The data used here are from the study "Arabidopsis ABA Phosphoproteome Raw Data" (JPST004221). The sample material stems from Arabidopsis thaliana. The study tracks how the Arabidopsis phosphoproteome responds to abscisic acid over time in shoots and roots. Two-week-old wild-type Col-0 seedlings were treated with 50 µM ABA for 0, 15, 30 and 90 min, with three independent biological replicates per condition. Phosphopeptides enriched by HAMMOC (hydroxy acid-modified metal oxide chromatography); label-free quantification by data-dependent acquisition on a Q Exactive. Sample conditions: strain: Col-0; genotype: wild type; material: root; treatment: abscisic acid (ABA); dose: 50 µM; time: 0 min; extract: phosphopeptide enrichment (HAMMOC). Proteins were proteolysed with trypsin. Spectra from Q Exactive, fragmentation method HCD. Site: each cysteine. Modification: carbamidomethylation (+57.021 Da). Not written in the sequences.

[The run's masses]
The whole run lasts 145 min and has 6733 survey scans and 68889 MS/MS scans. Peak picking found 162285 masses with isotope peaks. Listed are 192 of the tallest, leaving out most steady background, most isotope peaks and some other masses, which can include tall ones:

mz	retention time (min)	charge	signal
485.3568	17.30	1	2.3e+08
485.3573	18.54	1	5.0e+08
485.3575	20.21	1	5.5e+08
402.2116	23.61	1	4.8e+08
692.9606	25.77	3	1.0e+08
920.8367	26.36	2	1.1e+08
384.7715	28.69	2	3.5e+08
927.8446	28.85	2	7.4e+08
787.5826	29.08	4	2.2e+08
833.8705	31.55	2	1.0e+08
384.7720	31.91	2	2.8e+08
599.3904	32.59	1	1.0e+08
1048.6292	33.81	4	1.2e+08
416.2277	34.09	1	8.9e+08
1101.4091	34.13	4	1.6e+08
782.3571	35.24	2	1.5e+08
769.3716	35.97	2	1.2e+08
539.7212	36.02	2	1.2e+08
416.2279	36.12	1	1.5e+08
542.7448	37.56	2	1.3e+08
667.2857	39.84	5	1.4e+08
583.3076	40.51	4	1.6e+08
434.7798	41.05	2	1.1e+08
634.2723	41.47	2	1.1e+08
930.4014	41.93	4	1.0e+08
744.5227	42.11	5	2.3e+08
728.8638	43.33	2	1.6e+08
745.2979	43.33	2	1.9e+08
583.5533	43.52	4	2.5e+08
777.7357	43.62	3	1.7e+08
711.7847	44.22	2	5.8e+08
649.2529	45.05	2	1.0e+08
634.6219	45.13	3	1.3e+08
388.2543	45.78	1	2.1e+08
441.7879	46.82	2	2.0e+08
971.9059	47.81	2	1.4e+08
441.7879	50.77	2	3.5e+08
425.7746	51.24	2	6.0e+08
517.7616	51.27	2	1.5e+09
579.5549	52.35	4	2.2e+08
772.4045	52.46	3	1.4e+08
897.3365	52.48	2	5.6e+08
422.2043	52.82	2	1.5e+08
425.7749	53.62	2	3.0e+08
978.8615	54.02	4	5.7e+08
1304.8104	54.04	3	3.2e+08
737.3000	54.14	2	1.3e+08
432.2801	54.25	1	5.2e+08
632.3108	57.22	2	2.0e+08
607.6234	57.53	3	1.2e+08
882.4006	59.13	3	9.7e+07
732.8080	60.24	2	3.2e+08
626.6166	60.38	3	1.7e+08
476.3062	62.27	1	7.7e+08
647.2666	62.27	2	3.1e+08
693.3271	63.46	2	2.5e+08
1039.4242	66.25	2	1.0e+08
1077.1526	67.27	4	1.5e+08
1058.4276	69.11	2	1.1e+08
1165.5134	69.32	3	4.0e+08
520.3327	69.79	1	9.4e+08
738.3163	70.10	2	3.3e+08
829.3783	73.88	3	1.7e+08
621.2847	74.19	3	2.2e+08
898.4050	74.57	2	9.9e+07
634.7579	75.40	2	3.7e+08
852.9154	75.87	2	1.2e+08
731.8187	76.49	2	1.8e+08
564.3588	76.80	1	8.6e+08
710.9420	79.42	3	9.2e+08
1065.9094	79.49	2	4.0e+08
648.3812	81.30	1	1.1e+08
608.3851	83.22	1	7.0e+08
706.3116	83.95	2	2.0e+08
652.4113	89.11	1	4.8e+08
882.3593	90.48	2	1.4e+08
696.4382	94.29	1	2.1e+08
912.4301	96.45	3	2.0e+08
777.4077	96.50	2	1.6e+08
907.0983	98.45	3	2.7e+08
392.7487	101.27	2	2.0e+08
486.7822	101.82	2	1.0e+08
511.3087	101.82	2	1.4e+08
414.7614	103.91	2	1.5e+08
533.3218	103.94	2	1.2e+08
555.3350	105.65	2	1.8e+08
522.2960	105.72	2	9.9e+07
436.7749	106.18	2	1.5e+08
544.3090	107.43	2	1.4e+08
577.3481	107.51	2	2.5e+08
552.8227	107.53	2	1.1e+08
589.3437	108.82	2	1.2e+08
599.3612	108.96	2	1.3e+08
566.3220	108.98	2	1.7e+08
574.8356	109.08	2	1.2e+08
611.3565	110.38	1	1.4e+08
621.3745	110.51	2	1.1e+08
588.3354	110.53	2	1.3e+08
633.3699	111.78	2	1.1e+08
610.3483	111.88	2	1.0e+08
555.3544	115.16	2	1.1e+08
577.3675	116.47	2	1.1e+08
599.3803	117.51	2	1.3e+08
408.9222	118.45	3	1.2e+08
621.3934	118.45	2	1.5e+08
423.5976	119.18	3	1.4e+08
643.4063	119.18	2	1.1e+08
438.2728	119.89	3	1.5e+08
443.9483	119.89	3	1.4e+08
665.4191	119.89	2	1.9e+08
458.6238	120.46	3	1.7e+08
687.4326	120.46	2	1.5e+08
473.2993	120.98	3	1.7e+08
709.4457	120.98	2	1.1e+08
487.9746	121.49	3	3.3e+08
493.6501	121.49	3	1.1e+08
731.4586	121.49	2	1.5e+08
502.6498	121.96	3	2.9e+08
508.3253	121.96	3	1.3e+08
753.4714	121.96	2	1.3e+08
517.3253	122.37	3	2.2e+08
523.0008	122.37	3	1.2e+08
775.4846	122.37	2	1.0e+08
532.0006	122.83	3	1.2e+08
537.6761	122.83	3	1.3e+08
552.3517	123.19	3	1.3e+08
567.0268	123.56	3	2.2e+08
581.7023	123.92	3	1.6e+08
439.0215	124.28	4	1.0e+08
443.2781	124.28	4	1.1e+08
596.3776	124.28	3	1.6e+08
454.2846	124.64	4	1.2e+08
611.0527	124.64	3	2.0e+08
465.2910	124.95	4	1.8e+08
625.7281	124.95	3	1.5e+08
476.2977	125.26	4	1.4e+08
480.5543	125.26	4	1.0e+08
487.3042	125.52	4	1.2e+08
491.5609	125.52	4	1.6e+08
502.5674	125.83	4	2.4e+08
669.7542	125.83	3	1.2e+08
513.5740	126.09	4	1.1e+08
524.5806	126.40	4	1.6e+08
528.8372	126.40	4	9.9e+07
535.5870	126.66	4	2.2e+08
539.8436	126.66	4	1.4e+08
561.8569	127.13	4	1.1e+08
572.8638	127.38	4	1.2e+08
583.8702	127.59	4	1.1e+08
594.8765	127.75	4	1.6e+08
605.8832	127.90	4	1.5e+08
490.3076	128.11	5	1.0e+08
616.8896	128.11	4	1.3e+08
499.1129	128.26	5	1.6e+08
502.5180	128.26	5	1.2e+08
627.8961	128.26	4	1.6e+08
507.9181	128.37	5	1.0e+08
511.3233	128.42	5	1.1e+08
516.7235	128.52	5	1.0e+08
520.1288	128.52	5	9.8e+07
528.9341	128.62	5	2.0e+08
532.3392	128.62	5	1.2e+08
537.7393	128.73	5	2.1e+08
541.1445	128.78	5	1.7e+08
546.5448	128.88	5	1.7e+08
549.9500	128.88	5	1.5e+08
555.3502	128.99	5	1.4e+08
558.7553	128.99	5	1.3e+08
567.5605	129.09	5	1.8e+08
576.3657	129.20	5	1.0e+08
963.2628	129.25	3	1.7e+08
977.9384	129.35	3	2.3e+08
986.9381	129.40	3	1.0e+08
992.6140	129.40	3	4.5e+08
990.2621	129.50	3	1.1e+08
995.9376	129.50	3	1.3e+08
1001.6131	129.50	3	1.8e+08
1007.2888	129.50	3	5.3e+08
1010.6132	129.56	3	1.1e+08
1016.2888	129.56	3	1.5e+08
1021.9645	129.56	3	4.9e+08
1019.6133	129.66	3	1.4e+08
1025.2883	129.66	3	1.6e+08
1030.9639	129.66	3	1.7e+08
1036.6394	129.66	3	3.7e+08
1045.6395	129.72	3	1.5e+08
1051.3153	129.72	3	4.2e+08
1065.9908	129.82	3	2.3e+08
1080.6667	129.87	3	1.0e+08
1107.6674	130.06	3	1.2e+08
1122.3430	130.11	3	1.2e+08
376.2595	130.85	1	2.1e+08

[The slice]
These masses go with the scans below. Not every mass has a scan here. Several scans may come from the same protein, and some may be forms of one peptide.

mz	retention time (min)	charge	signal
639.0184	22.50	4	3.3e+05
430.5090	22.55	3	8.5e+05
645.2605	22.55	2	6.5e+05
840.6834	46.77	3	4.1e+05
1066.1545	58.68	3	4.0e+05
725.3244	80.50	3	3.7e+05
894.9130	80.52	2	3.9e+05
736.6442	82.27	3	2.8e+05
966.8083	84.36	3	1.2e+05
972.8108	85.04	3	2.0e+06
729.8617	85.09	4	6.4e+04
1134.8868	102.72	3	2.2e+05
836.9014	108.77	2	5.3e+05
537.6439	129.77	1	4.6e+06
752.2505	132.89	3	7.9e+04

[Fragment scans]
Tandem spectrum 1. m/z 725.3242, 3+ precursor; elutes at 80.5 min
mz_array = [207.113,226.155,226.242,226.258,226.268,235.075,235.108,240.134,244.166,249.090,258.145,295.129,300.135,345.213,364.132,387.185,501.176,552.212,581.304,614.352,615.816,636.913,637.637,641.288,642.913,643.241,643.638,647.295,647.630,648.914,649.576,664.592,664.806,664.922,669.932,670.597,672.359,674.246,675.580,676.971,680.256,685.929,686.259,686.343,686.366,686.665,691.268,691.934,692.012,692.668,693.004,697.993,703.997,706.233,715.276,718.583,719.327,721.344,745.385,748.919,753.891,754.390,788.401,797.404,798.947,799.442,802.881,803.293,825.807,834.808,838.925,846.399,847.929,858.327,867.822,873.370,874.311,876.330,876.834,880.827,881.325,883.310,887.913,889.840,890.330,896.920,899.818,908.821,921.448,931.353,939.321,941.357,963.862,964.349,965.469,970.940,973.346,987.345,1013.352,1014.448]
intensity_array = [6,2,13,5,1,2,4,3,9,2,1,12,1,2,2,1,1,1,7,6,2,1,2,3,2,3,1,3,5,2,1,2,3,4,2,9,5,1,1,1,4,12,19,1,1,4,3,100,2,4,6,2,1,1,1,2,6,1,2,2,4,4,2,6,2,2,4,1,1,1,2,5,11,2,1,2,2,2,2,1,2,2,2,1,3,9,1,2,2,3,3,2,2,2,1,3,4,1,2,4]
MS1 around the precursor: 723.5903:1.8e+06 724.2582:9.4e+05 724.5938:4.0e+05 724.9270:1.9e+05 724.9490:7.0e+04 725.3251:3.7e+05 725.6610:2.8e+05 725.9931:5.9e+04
Peptide: FSM[Oxidation]TSYIS[Phospho]PRLT[Phospho]PTATPK
Confidence: 0.98
Lower-ranked matches: -
Source protein: hypothetical protein (At1g16520, A0A178W1A5)
Matched peaks: y2 244.166, y3 345.213, y6 614.352, y10(2+) 581.304, y11(2+) 664.806, y12(2+) 721.344, y13(2+) 802.881, y14(2+) 846.399, y15(2+) 896.920, y16(3+) 647.295, b2 235.108, b17(2+) 1014.448, y2-H2O 226.155, y11-H3PO4(2+) 615.816, y12-H3PO4(2+) 672.359, y13-H3PO4(2+) 753.891, y14-H3PO4(2+) 797.404, y15-H3PO4(2+) 847.929, y15-H2O(2+) 887.913, y16-H3PO4(2+) 921.448, b3-H2O 364.132, b5-H2O 552.212, b6-H2O 715.276, a2 207.113, parent-H3PO4(3+) 692.668, parent-CH4SO(3+) 703.997, parent-H2O(3+) 719.327, y16(3+) 13C 647.630, parent-H3PO4(3+) 13C 693.004, y13-H3PO4(2+) 13C 754.390

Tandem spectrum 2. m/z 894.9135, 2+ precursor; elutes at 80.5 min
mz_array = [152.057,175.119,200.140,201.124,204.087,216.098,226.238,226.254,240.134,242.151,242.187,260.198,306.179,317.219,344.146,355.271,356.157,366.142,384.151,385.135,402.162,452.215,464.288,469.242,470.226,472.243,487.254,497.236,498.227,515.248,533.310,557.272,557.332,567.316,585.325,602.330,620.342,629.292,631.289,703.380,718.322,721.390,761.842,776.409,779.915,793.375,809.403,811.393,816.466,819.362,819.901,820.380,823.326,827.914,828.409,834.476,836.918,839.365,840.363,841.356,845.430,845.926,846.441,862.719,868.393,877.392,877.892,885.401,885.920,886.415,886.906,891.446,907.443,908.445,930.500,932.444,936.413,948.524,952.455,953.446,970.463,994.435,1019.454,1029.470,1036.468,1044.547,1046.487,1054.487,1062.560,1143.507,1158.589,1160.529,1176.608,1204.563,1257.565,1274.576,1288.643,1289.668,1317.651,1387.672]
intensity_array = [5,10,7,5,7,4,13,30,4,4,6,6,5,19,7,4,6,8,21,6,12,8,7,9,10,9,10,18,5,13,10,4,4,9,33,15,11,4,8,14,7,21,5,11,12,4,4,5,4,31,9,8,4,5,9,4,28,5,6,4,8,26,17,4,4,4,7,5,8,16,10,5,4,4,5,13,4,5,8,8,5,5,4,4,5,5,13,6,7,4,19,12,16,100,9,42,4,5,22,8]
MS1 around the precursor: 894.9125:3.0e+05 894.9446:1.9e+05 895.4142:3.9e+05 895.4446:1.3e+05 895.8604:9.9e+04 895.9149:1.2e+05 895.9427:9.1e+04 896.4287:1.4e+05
Peptide: EGTNINNNITSS[Phospho]FGLK
Confidence: 0.95
Lower-ranked matches: -
Source protein: AT-hook motif nuclear-localized protein 3 (AHL3, Q9SB31)
Matched peaks: y2 260.198, y3 317.219, y4 464.288, y5 631.289, y6 718.322, y7 819.362, y8 932.444, y9 1046.487, y10 1160.529, y11 1274.576, y12 1387.672, b4 402.162, b5 515.248, b6 629.292, b9 970.463, y2-H2O 242.187, y5-H3PO4 533.310, y6-H3PO4 620.342, y7-H3PO4 721.390, y8-H3PO4 834.476, y9-H3PO4 948.524, y9-NH3 1029.470, y10-H3PO4 1062.560, y10-NH3 1143.507, y11-H3PO4 1176.608, y11-NH3 1257.565, y12-H3PO4 1289.668, y14-NH3(2+) 793.375, b4-H2O 384.151, b4-NH3 385.135, b5-H2O 497.236, b5-NH3 498.227, b8-H2O 839.365, b8-NH3 840.363, b9-H2O 952.455, b9-NH3 953.446, b10-NH3 1054.487, a5 487.254, parent-H3PO4(2+) 845.926, parent-H2O(2+) 885.920, parent-NH3(2+) 886.415, int(TN) 216.098

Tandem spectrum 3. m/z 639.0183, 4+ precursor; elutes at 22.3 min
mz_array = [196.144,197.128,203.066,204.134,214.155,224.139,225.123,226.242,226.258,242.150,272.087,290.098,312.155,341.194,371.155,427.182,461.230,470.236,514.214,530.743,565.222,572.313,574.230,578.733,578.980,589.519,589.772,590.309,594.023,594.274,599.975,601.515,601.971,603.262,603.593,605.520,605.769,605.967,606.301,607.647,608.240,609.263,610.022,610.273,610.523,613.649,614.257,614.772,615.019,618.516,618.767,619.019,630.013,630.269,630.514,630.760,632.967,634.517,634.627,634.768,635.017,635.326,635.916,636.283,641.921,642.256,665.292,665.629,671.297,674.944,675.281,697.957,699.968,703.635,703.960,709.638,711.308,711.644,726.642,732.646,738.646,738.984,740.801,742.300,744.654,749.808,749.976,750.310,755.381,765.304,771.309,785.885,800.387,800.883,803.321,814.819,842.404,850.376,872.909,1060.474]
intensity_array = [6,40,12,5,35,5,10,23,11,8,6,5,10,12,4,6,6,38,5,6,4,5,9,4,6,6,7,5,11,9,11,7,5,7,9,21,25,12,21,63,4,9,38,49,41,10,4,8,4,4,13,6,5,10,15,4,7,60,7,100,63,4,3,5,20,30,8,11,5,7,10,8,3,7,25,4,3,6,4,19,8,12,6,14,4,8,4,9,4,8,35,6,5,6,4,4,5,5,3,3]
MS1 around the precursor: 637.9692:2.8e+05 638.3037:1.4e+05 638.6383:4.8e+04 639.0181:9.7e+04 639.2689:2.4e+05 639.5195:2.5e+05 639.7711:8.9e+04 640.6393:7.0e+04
Peptide: QISDSVT[Phospho]EHM[Oxidation]ESSSPSGNKDHGK
Confidence: 0.30
Lower-ranked matches: QISDSVTEHM[Oxidation]ES[Phospho]SSPSGNKDHGK (0.20); QISDSVTEHM[Oxidation]ESSS[Phospho]PSGNKDHGK (0.20); QISDSVTEHM[Oxidation]ESS[Phospho]SPSGNKDHGK (0.15)
Source protein: MI domain-containing protein (AXX17_At5g17650, A0A178USV4), if the peptide is right
Matched peaks, taking the likeliest candidate: y2 204.134, y3 341.194, y7 755.381, y8 842.404, y9(2+) 470.236, y17(3+) 641.921, y18(3+) 674.944, y19(3+) 703.960, y20(3+) 742.300, y21(3+) 771.309, y21(4+) 578.733, b2 242.150, y9-H2O(2+) 461.230, b2-H2O 224.139, b2-NH3 225.123, b3-NH3 312.155, b4-NH3 427.182, b5-NH3 514.214, a2 214.155, parent-H2O(4+) 634.517, parent-NH3(4+) 634.768, int(SDS-H2O) 272.087, int(SDS) 290.098, y21(4+) 13C 578.980, parent-NH3(4+) 13C 635.017, y17(3+) 13C 642.256, y18(3+) 13C 675.281

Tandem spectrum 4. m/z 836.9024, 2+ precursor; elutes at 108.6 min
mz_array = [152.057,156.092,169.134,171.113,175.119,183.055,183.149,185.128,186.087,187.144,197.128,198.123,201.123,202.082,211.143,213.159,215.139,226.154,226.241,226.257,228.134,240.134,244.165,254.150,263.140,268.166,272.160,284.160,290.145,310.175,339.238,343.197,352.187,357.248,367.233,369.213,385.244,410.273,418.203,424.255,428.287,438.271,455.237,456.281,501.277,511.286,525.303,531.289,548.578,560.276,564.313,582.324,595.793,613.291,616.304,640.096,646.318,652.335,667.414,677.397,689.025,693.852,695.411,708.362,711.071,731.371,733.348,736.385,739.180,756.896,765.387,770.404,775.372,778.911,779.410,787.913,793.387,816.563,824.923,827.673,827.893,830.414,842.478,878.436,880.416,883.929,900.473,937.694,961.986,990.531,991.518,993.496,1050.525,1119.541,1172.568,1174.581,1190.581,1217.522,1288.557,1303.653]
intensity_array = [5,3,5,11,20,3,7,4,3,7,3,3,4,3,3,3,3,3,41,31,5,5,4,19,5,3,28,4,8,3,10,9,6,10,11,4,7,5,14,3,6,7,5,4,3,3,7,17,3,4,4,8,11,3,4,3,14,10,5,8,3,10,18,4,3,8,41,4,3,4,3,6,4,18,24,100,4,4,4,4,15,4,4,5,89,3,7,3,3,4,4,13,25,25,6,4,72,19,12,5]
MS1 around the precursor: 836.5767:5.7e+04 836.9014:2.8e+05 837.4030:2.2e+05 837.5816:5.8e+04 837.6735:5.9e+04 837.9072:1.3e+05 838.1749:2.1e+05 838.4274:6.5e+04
Peptide: LGTLAS[Phospho]GIFSDIQDR
Confidence: 0.99
Lower-ranked matches: -
Source protein: Probable ADP-ribosylation factor GTPase-activating protein AGD8 (AGD8, Q8H100)
Matched peaks: y1 175.119, y2 290.145, y3 418.203, y4 531.289, y5 646.318, y6 733.348, y7 880.416, y8 993.496, y9 1050.525, y10 1217.522, y11 1288.557, b2 171.113, b3 272.160, b4 385.244, b5 456.281, b8 793.387, y10-H3PO4 1119.541, y10-H3PO4(2+) 560.276, y11-H3PO4 1190.581, y11-H3PO4(2+) 595.793, y12-H3PO4 1303.653, y12-H3PO4(2+) 652.335, y14-H3PO4(2+) 731.371, b3-H2O 254.150, b4-H2O 367.233, b5-H2O 438.271, b6-H3PO4 525.303, b7-H3PO4 582.324, b8-H3PO4 695.411, b8-H2O 775.372, b9-H3PO4 842.478, a3 244.165, a4 357.248, a5 428.287, a8 765.387, parent-H3PO4(2+) 787.913, parent-H2O(2+) 827.893, int(LA) 185.128, int(TL-CO) 187.144, int(TL-H2O) 197.128, int(TL) 215.139, int(GTLA) 343.197

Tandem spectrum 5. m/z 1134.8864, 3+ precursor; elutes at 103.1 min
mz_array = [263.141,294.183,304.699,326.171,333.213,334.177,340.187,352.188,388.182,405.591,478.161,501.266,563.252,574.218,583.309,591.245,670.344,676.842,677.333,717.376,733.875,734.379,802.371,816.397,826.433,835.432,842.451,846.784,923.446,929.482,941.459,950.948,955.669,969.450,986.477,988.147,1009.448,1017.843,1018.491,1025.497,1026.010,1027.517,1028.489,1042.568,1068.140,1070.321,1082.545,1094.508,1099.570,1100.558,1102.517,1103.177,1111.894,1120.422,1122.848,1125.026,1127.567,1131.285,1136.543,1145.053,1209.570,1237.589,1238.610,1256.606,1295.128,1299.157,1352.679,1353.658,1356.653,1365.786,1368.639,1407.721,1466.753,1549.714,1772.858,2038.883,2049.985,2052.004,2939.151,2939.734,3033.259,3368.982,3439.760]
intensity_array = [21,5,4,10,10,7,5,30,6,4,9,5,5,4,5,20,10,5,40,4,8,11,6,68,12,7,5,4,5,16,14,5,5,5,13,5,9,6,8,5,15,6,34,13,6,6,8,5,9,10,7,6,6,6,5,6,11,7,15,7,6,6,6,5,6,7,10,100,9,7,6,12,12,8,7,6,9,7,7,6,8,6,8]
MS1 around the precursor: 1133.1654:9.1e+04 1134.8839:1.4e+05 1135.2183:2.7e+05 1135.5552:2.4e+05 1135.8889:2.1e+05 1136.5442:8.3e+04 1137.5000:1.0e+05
Peptide: AIAEETNSGLLS[Phospho]SPVATSQLPEVSN[Deamidated]GVSSYSVK
Confidence: 0.90
Lower-ranked matches: -
Source protein: Probable ADP-ribosylation factor GTPase-activating protein AGD8 (AGD8, Q8H100)
Matched peaks: y3 333.213, y5 583.309, y6 670.344, y8 826.433, y9 941.459, y10 1028.489, y11 1127.567, y12 1256.606, y13 1353.658, y13(2+) 677.333, y14 1466.753, y14(2+) 733.875, b10 986.477, b11 1099.570, b15 1549.714, b20 2049.985, y9-H2O 923.446, y12-H2O 1238.610, b10-NH3 969.450, b11-NH3 1082.545, b14-H3PO4 1352.679, int(PEV) 326.171, int(LPE) 340.187, int(ATSQ) 388.182, y14(2+) 13C 734.379

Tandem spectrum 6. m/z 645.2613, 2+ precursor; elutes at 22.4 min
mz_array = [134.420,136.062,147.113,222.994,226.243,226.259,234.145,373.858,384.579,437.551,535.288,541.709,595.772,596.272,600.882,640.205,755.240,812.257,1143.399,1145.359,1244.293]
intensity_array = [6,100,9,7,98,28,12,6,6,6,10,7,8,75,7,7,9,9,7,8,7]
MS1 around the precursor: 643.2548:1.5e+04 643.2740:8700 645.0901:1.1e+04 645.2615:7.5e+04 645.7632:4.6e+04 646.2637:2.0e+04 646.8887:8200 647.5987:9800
Peptide: S[Phospho]RNSDDGPFSK
Confidence: 0.55
Lower-ranked matches: SRNS[Phospho]DDGPFSK (0.45)
Source protein: Casein kinase 1-like protein 7 (CKL7, Q9FFH8)
Matched peaks, taking the likeliest candidate: y1 147.113, y2 234.145, y5 535.288, b5 640.205, b6 755.240, b7 812.257, b10 1143.399, parent-H3PO4(2+) 596.272

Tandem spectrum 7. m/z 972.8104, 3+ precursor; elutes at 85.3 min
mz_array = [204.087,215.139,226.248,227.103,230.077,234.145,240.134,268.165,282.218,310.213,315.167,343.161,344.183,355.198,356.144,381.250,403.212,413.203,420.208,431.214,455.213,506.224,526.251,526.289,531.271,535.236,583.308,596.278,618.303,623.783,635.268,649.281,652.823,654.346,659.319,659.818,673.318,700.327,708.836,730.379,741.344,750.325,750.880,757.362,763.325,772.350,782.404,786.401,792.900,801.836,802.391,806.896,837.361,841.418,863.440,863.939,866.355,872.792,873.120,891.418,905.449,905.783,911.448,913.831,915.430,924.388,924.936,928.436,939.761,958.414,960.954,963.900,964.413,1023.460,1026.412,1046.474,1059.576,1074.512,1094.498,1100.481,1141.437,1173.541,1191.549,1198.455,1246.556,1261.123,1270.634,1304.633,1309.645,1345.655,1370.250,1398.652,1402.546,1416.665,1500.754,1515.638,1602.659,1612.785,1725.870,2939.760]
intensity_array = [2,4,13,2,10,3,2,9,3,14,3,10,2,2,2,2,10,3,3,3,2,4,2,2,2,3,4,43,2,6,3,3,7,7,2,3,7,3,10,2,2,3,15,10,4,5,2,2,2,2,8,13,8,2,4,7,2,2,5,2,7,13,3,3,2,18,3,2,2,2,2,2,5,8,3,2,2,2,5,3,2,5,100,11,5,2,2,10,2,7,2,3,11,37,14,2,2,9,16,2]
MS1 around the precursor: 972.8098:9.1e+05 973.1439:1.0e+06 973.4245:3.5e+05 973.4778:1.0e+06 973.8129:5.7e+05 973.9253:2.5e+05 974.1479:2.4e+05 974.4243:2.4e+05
Peptide: DNLYEQKPEEVAPVIPAVSSTNN[Deamidated]GESK
Confidence: 0.98
Lower-ranked matches: -
Source protein: Probable ADP-ribosylation factor GTPase-activating protein AGD8 (AGD8, Q8H100)
Matched peaks: y2 234.145, y4 420.208, y5 535.236, y6 649.281, y7 750.325, y8 837.361, y9 924.388, y10 1023.460, y11 1094.498, y12 1191.549, y12(2+) 596.278, y13 1304.633, y13(2+) 652.823, y15 1500.754, y15(2+) 750.880, y16(2+) 786.401, b2 230.077, b3 343.161, b4 506.224, b5 635.268, b6 763.325, b7 891.418, b10 1246.556, b10(2+) 623.783, b11(2+) 673.318, b12 1416.665, b12(2+) 708.836, b13(2+) 757.362, b14 1612.785, b14(2+) 806.896, b15 1725.870, b15(2+) 863.440, y12-H2O 1173.541, b9-NH3 1100.481, b12-H2O 1398.652, b12-NH3(2+) 700.327, a3 315.167, int(PE) 227.103, int(VAP) 268.165, int(PVI) 310.213, int(KPE) 355.198, int(PEE) 356.144, int(APVI) 381.250, int(PEEV) 455.213, int(PEEVA) 526.251, b15(2+) 13C 863.939

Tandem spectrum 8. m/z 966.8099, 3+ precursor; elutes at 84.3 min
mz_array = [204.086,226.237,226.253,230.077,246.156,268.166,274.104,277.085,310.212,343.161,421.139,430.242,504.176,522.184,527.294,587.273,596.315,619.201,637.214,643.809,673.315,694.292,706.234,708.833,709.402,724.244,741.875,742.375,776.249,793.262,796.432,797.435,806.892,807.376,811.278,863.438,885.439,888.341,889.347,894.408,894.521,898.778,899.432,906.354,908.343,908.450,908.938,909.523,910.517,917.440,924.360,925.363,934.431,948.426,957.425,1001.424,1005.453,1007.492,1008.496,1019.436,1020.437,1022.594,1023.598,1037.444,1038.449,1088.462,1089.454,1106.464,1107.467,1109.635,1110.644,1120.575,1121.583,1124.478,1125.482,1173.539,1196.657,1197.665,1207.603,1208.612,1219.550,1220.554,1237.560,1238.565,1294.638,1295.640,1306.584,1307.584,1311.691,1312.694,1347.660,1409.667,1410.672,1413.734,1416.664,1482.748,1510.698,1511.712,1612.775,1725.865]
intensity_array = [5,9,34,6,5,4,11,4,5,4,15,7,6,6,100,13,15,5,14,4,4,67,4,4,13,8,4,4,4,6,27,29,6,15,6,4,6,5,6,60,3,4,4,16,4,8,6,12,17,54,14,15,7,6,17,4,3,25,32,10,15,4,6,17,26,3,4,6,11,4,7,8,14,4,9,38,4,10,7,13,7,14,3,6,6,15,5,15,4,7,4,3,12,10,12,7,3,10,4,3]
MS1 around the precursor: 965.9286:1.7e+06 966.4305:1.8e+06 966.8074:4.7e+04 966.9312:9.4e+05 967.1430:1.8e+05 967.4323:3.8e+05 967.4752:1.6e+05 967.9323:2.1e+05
Peptide: no peptide assigned

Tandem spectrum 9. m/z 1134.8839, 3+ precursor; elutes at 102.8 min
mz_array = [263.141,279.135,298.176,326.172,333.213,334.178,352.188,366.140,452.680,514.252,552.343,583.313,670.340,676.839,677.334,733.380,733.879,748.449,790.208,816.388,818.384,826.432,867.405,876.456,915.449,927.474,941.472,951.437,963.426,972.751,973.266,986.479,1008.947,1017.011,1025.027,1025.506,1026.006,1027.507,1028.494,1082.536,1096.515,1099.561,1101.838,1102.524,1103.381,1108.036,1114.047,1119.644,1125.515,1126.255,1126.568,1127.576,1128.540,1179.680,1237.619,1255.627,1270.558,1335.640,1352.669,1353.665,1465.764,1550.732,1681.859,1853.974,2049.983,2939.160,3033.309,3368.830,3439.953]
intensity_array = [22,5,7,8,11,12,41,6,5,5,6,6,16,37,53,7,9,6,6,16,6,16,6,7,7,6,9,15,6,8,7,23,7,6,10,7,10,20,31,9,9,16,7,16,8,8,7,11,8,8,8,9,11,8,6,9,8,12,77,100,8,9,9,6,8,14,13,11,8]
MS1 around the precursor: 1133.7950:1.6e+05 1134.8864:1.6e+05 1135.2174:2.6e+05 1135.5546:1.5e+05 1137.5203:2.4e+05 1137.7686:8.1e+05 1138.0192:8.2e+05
Peptide: AIAEETNSGLLSS[Phospho]PVATSQLPEVSNGVSSYSVK isolated at M+1
Confidence: 0.75
Lower-ranked matches: AIAEETNSGLLS[Phospho]SPVATSQLPEVSNGVSSYSVK isolated at M+1 (0.10)
Source protein: Probable ADP-ribosylation factor GTPase-activating protein AGD8 (AGD8, Q8H100)
Matched peaks, taking the likeliest candidate: y3 333.213, y5 583.313, y6 670.340, y8 826.432, y10 1027.507, y11 1126.568, y12 1255.627, y13 1352.669, y13(2+) 676.839, y14 1465.764, y14(2+) 733.380, y20(2+) 1025.027, b5 514.252, b10 986.479, b11 1099.561, b20 2049.983, y12-H2O 1237.619, y13-NH3 1335.640, b11-NH3 1082.536, parent-H2O(3+) 1128.540, int(PEV) 326.172, y14(2+) 13C 733.879, y11 13C 1127.576, y13 13C 1353.665

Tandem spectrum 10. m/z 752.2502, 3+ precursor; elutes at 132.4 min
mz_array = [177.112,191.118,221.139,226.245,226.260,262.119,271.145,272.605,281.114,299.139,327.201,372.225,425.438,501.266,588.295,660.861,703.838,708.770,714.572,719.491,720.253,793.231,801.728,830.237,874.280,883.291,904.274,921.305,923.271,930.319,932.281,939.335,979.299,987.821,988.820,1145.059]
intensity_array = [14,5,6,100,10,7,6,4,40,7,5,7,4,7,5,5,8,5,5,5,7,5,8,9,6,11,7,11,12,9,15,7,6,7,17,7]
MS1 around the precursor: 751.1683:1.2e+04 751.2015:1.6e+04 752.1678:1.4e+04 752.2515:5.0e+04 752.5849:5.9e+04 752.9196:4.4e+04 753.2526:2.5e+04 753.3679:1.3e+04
Peptide: not identified

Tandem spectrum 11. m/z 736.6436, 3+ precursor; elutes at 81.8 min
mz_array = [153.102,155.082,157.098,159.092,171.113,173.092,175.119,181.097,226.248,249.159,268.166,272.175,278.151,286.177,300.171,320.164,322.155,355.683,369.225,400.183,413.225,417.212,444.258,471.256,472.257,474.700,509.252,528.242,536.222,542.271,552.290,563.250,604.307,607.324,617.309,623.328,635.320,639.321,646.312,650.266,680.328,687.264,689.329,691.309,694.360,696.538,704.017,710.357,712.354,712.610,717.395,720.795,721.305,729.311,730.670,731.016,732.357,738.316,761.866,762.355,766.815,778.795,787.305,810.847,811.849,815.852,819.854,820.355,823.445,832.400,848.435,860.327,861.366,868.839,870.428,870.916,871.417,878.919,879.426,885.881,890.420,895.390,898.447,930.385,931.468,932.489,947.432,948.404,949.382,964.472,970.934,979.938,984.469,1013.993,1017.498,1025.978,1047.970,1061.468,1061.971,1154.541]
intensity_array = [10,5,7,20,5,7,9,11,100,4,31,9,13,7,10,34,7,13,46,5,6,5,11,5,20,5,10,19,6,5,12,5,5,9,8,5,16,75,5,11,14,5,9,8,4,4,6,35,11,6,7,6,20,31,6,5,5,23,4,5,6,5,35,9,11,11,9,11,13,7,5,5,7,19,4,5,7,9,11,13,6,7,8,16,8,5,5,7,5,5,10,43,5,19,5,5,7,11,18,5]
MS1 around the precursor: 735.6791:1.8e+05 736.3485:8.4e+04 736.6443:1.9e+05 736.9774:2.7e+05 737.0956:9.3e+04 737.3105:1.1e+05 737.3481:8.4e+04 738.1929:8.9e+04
Peptide: ATLWYPSSQQSS[Phospho]AANS[Phospho]PPR
Confidence: 0.80
Lower-ranked matches: ATLWYPSSQQS[Phospho]SAANS[Phospho]PPR (0.15)
Source protein: hypothetical protein (At1g16520, A0A178W1A5)
Matched peaks, taking the likeliest candidate: y1 175.119, y2 272.175, y3 369.225, y4 536.222, y5 650.266, y6 721.305, y14(2+) 787.305, y15(2+) 868.839, b2 173.092, b3 286.177, b4 472.257, b5 635.320, y5-H3PO4 552.290, y6-H3PO4 623.328, y7-H3PO4 694.360, y8-H3PO4 861.366, y9-H3PO4 948.404, y9-H3PO4(2+) 474.700, y14-H3PO4(2+) 738.316, y14-NH3(2+) 778.795, y15-H3PO4(2+) 819.854, y15-NH3(2+) 860.327, b2-H2O 155.082, b3-H2O 268.166, b5-H2O 617.309, a4 444.258, a5 607.324, int(PSSQ) 400.183, int(PSSQQ) 528.242, immonium W 159.092, y15-H3PO4(2+) 13C 820.355

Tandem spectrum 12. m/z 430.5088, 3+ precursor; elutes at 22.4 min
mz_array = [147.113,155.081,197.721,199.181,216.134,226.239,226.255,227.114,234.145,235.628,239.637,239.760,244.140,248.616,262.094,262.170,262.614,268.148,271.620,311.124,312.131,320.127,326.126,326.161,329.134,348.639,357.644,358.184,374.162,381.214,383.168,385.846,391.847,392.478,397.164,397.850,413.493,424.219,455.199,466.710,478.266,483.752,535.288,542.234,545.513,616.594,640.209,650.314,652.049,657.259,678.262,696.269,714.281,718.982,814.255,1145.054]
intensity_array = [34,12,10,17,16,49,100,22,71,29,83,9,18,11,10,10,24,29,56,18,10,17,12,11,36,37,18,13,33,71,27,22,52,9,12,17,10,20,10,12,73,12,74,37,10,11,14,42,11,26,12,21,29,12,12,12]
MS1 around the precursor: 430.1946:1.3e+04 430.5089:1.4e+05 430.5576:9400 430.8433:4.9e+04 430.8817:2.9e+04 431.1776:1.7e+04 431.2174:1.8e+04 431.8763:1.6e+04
Peptide: SRNS[Phospho]DDGPFSK
Confidence: 0.98
Lower-ranked matches: -
Source protein: Casein kinase 1-like protein 7 (CKL7, Q9FFH8)
Matched peaks: y1 147.113, y2 234.145, y3 381.214, y4 478.266, y4(2+) 239.637, y5 535.288, y5(2+) 268.148, y6 650.314, b2 244.140, b3 358.184, b5 640.209, y2-H2O 216.134, b2-NH3 227.114, b5-H3PO4 542.234, b5-H3PO4(2+) 271.620, b6-H3PO4 657.259, b6-H3PO4(2+) 329.134, b7-H3PO4 714.281, b7-H3PO4(2+) 357.644, parent-H3PO4(3+) 397.850, int(GP) 155.081

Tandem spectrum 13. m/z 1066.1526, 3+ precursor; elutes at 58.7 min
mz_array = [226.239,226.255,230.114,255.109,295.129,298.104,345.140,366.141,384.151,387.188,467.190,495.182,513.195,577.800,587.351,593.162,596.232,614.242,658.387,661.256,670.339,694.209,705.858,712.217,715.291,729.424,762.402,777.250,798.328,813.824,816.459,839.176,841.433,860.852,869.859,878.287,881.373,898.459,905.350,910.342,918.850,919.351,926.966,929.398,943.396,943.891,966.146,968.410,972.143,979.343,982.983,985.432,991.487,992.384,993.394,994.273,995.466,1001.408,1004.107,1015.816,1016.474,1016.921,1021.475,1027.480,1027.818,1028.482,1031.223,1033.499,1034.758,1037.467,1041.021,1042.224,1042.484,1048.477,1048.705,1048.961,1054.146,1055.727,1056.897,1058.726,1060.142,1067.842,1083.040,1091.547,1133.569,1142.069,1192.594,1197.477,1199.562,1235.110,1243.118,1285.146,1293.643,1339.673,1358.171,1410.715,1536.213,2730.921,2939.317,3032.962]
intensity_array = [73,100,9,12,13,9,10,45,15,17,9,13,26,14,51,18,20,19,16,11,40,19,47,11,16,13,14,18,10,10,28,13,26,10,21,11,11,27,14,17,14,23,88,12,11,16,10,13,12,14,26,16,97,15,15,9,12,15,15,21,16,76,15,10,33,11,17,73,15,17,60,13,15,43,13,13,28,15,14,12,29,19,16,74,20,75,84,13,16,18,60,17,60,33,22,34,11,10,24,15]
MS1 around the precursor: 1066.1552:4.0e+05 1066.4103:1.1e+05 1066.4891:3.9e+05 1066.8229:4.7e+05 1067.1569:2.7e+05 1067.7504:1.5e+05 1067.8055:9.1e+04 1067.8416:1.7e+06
Peptide: EGS[Phospho]QETTTTTVEGNGTIAGQNSHSAAPTTLR
Confidence: 0.99
Lower-ranked matches: -
Source protein: 2-oxoglutarate and iron-dependent oxygenase domain-containing protein CP2 (CP2, P0DO23)
Matched peaks: y5 587.351, y6 658.387, y7 729.424, y8 816.459, y11(2+) 577.800, y13 1339.673, y13(2+) 670.339, y14 1410.715, y14(2+) 705.858, y15(2+) 762.402, y17(2+) 841.433, y18(2+) 898.459, y19(2+) 926.966, y20(2+) 991.487, y21(2+) 1041.021, y22(2+) 1091.547, y23(2+) 1142.069, y24(2+) 1192.594, y25(2+) 1243.118, y26(2+) 1293.643, y27(2+) 1358.171, b6 712.217, y20-NH3(2+) 982.983, y22-NH3(2+) 1083.040, b4-H3PO4 384.151, b5-H3PO4 513.195, b5-H2O 593.162, b6-H3PO4 614.242, b6-H2O 694.209, b7-H3PO4 715.291, b11-H2O 1197.477, parent-H3PO4(3+) 1033.499, parent-H2O(3+) 1060.142, int(SAA) 230.114, int(TVEG) 387.188

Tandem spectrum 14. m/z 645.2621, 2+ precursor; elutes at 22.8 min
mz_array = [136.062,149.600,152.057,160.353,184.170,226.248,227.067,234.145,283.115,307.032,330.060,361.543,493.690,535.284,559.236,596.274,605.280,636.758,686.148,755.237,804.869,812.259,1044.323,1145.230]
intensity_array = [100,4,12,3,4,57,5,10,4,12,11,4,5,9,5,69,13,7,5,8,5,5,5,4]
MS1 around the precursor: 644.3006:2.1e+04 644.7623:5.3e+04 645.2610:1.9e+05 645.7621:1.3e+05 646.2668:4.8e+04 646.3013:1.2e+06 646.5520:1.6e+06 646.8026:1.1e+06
Peptide: S[Phospho]RNSDDGPFSK
Confidence: 0.55
Lower-ranked matches: SRNS[Phospho]DDGPFSK (0.35)
Source protein: Casein kinase 1-like protein 7 (CKL7, Q9FFH8)
Matched peaks, taking the likeliest candidate: y2 234.145, y5 535.284, b6 755.237, b7 812.259, parent-H3PO4(2+) 596.274, parent-NH3(2+) 636.758

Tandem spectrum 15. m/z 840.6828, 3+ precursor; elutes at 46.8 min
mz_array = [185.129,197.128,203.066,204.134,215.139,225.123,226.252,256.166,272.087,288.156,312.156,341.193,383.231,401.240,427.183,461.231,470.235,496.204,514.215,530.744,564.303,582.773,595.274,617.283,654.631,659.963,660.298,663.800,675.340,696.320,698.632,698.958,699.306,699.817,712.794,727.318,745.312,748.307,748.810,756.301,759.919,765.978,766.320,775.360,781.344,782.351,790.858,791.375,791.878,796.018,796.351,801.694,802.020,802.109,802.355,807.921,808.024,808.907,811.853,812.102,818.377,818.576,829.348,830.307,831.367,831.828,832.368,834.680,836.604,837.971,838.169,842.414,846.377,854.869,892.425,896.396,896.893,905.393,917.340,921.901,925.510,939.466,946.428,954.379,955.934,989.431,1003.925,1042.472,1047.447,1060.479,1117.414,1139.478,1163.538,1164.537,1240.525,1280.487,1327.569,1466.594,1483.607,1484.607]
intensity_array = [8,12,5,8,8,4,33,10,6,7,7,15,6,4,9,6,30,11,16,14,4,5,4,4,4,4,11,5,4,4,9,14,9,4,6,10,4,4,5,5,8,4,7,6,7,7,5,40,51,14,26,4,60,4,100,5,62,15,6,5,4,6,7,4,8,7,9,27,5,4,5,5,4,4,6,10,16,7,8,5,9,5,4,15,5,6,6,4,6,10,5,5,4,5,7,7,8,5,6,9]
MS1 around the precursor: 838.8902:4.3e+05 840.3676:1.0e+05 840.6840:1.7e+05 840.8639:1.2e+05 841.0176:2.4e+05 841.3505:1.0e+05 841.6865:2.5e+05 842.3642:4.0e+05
Peptide: [Gln->pyro-Glu]-QISDSVTEHMESSS[Phospho]PSGNKDHGK
Confidence: 0.60
Lower-ranked matches: [Gln->pyro-Glu]-QISDSVTEHMESS[Phospho]SPSGNKDHGK (0.25); [Gln->pyro-Glu]-QISDSVTEHMES[Phospho]SSPSGNKDHGK (0.15)
Source protein: MI domain-containing protein (AXX17_At5g17650, A0A178USV4)
Matched peaks, taking the likeliest candidate: y2 204.134, y3 341.193, y8 842.414, y9 939.466, y9(2+) 470.235, y17(2+) 954.379, y18(2+) 1003.925, y19(2+) 1047.447, y21(3+) 765.978, b2 225.123, b3 312.156, b4 427.183, b5 514.215, b11 1240.525, y9-H2O(2+) 461.231, y16-H3PO4(2+) 854.869, y17-H3PO4(2+) 905.393, b5-H2O 496.204, b6-H2O 595.274, b7-H2O 696.320, b14-H3PO4 1483.607, a2 197.128, parent-H3PO4(3+) 808.024, parent-H2O(3+) 834.680, int(SVT) 288.156, b14-H3PO4 13C 1484.607

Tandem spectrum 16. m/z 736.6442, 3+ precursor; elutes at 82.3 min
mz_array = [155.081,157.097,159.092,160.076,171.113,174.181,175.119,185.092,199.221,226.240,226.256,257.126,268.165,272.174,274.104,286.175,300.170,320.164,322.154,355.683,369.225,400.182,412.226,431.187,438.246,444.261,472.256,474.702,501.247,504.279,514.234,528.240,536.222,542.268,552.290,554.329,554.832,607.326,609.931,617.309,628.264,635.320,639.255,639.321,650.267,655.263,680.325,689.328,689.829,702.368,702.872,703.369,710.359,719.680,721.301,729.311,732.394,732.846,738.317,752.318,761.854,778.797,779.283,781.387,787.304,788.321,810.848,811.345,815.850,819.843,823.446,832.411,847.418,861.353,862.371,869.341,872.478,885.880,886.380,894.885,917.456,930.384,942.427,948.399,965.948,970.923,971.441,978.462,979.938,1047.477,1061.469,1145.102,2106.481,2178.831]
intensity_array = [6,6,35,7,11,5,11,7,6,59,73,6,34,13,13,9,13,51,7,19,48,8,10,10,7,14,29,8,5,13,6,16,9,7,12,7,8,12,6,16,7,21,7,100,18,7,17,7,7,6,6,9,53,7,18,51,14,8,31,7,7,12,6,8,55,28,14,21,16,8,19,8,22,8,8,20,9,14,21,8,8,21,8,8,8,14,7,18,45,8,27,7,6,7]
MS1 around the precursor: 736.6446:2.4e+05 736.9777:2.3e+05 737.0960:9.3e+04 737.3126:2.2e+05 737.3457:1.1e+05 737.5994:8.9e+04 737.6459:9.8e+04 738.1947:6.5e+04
Peptide: ATLWYPSSQQSS[Phospho]AANS[Phospho]PPR
Confidence: 0.60
Lower-ranked matches: ATLWYPSSQQS[Phospho]SAANS[Phospho]PPR (0.40)
Source protein: hypothetical protein (At1g16520, A0A178W1A5)
Matched peaks, taking the likeliest candidate: y1 175.119, y2 272.174, y3 369.225, y4 536.222, y5 650.267, y6 721.301, y14(2+) 787.304, b3 286.175, b4 472.256, b5 635.320, y4-H3PO4 438.246, y5-H3PO4 552.290, y8-H3PO4 861.353, y8-H3PO4(2+) 431.187, y9-H3PO4 948.399, y9-H3PO4(2+) 474.702, y14-H3PO4(2+) 738.317, y14-NH3(2+) 778.797, y15-H3PO4(2+) 819.843, b2-H2O 155.081, b3-H2O 268.165, b5-H2O 617.309, a4 444.261, a5 607.326, int(AAN) 257.126, int(PSSQ) 400.182, int(PSSQQ) 528.240, immonium W 159.092

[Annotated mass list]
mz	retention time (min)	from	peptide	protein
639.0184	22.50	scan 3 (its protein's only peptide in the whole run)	QISDSVT[Phospho]EHM[Oxidation]ESSSPSGNKDHGK (only a guess)	MI domain-containing protein (A0A178USV4), if the peptide is right (rests on one peptide)
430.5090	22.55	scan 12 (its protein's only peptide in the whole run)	SRNS[Phospho]DDGPFSK	CKL7 (rests on one peptide)
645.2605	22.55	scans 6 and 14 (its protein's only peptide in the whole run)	S[Phospho]RNSDDGPFSK (site uncertain)	CKL7 (rests on one peptide)
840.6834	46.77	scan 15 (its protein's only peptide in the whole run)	[Gln->pyro-Glu]-QISDSVTEHMESSS[Phospho]PSGNKDHGK (site uncertain)	MI domain-containing protein (A0A178USV4) (rests on one peptide)
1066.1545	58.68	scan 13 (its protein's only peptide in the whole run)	EGS[Phospho]QETTTTTVEGNGTIAGQNSHSAAPTTLR	CP2 (rests on one peptide)
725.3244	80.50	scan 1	FSM[Oxidation]TSYIS[Phospho]PRLT[Phospho]PTATPK	hypothetical protein (A0A178W1A5)
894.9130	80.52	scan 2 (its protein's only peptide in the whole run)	EGTNINNNITSS[Phospho]FGLK	AHL3 (rests on one peptide)
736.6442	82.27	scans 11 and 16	ATLWYPSSQQSS[Phospho]AANS[Phospho]PPR (site uncertain)	hypothetical protein (A0A178W1A5)
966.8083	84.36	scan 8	unlabelled	-
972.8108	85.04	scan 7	DNLYEQKPEEVAPVIPAVSSTNN[Deamidated]GESK	AGD8
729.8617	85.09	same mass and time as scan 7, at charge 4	DNLYEQKPEEVAPVIPAVSSTNN[Deamidated]GESK	AGD8
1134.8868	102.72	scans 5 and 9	AIAEETNSGLLS[Phospho]SPVATSQLPEVSN[Deamidated]GVSSYSVK	AGD8
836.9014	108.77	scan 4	LGTLAS[Phospho]GIFSDIQDR	AGD8
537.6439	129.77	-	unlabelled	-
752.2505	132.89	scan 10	unlabelled	-

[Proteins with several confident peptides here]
- Scans 1, 11 and 16: 2 peptides of hypothetical protein (At1g16520, A0A178W1A5). These scans cover residues 184-201 and 230-248 of its 325 residues.
- Scans 4, 5, 7 and 9: 3 peptides of Probable ADP-ribosylation factor GTPase-activating protein AGD8 (AGD8, Q8H100). These scans cover residues 127-159, 213-239 and 397-411 of its 413 residues.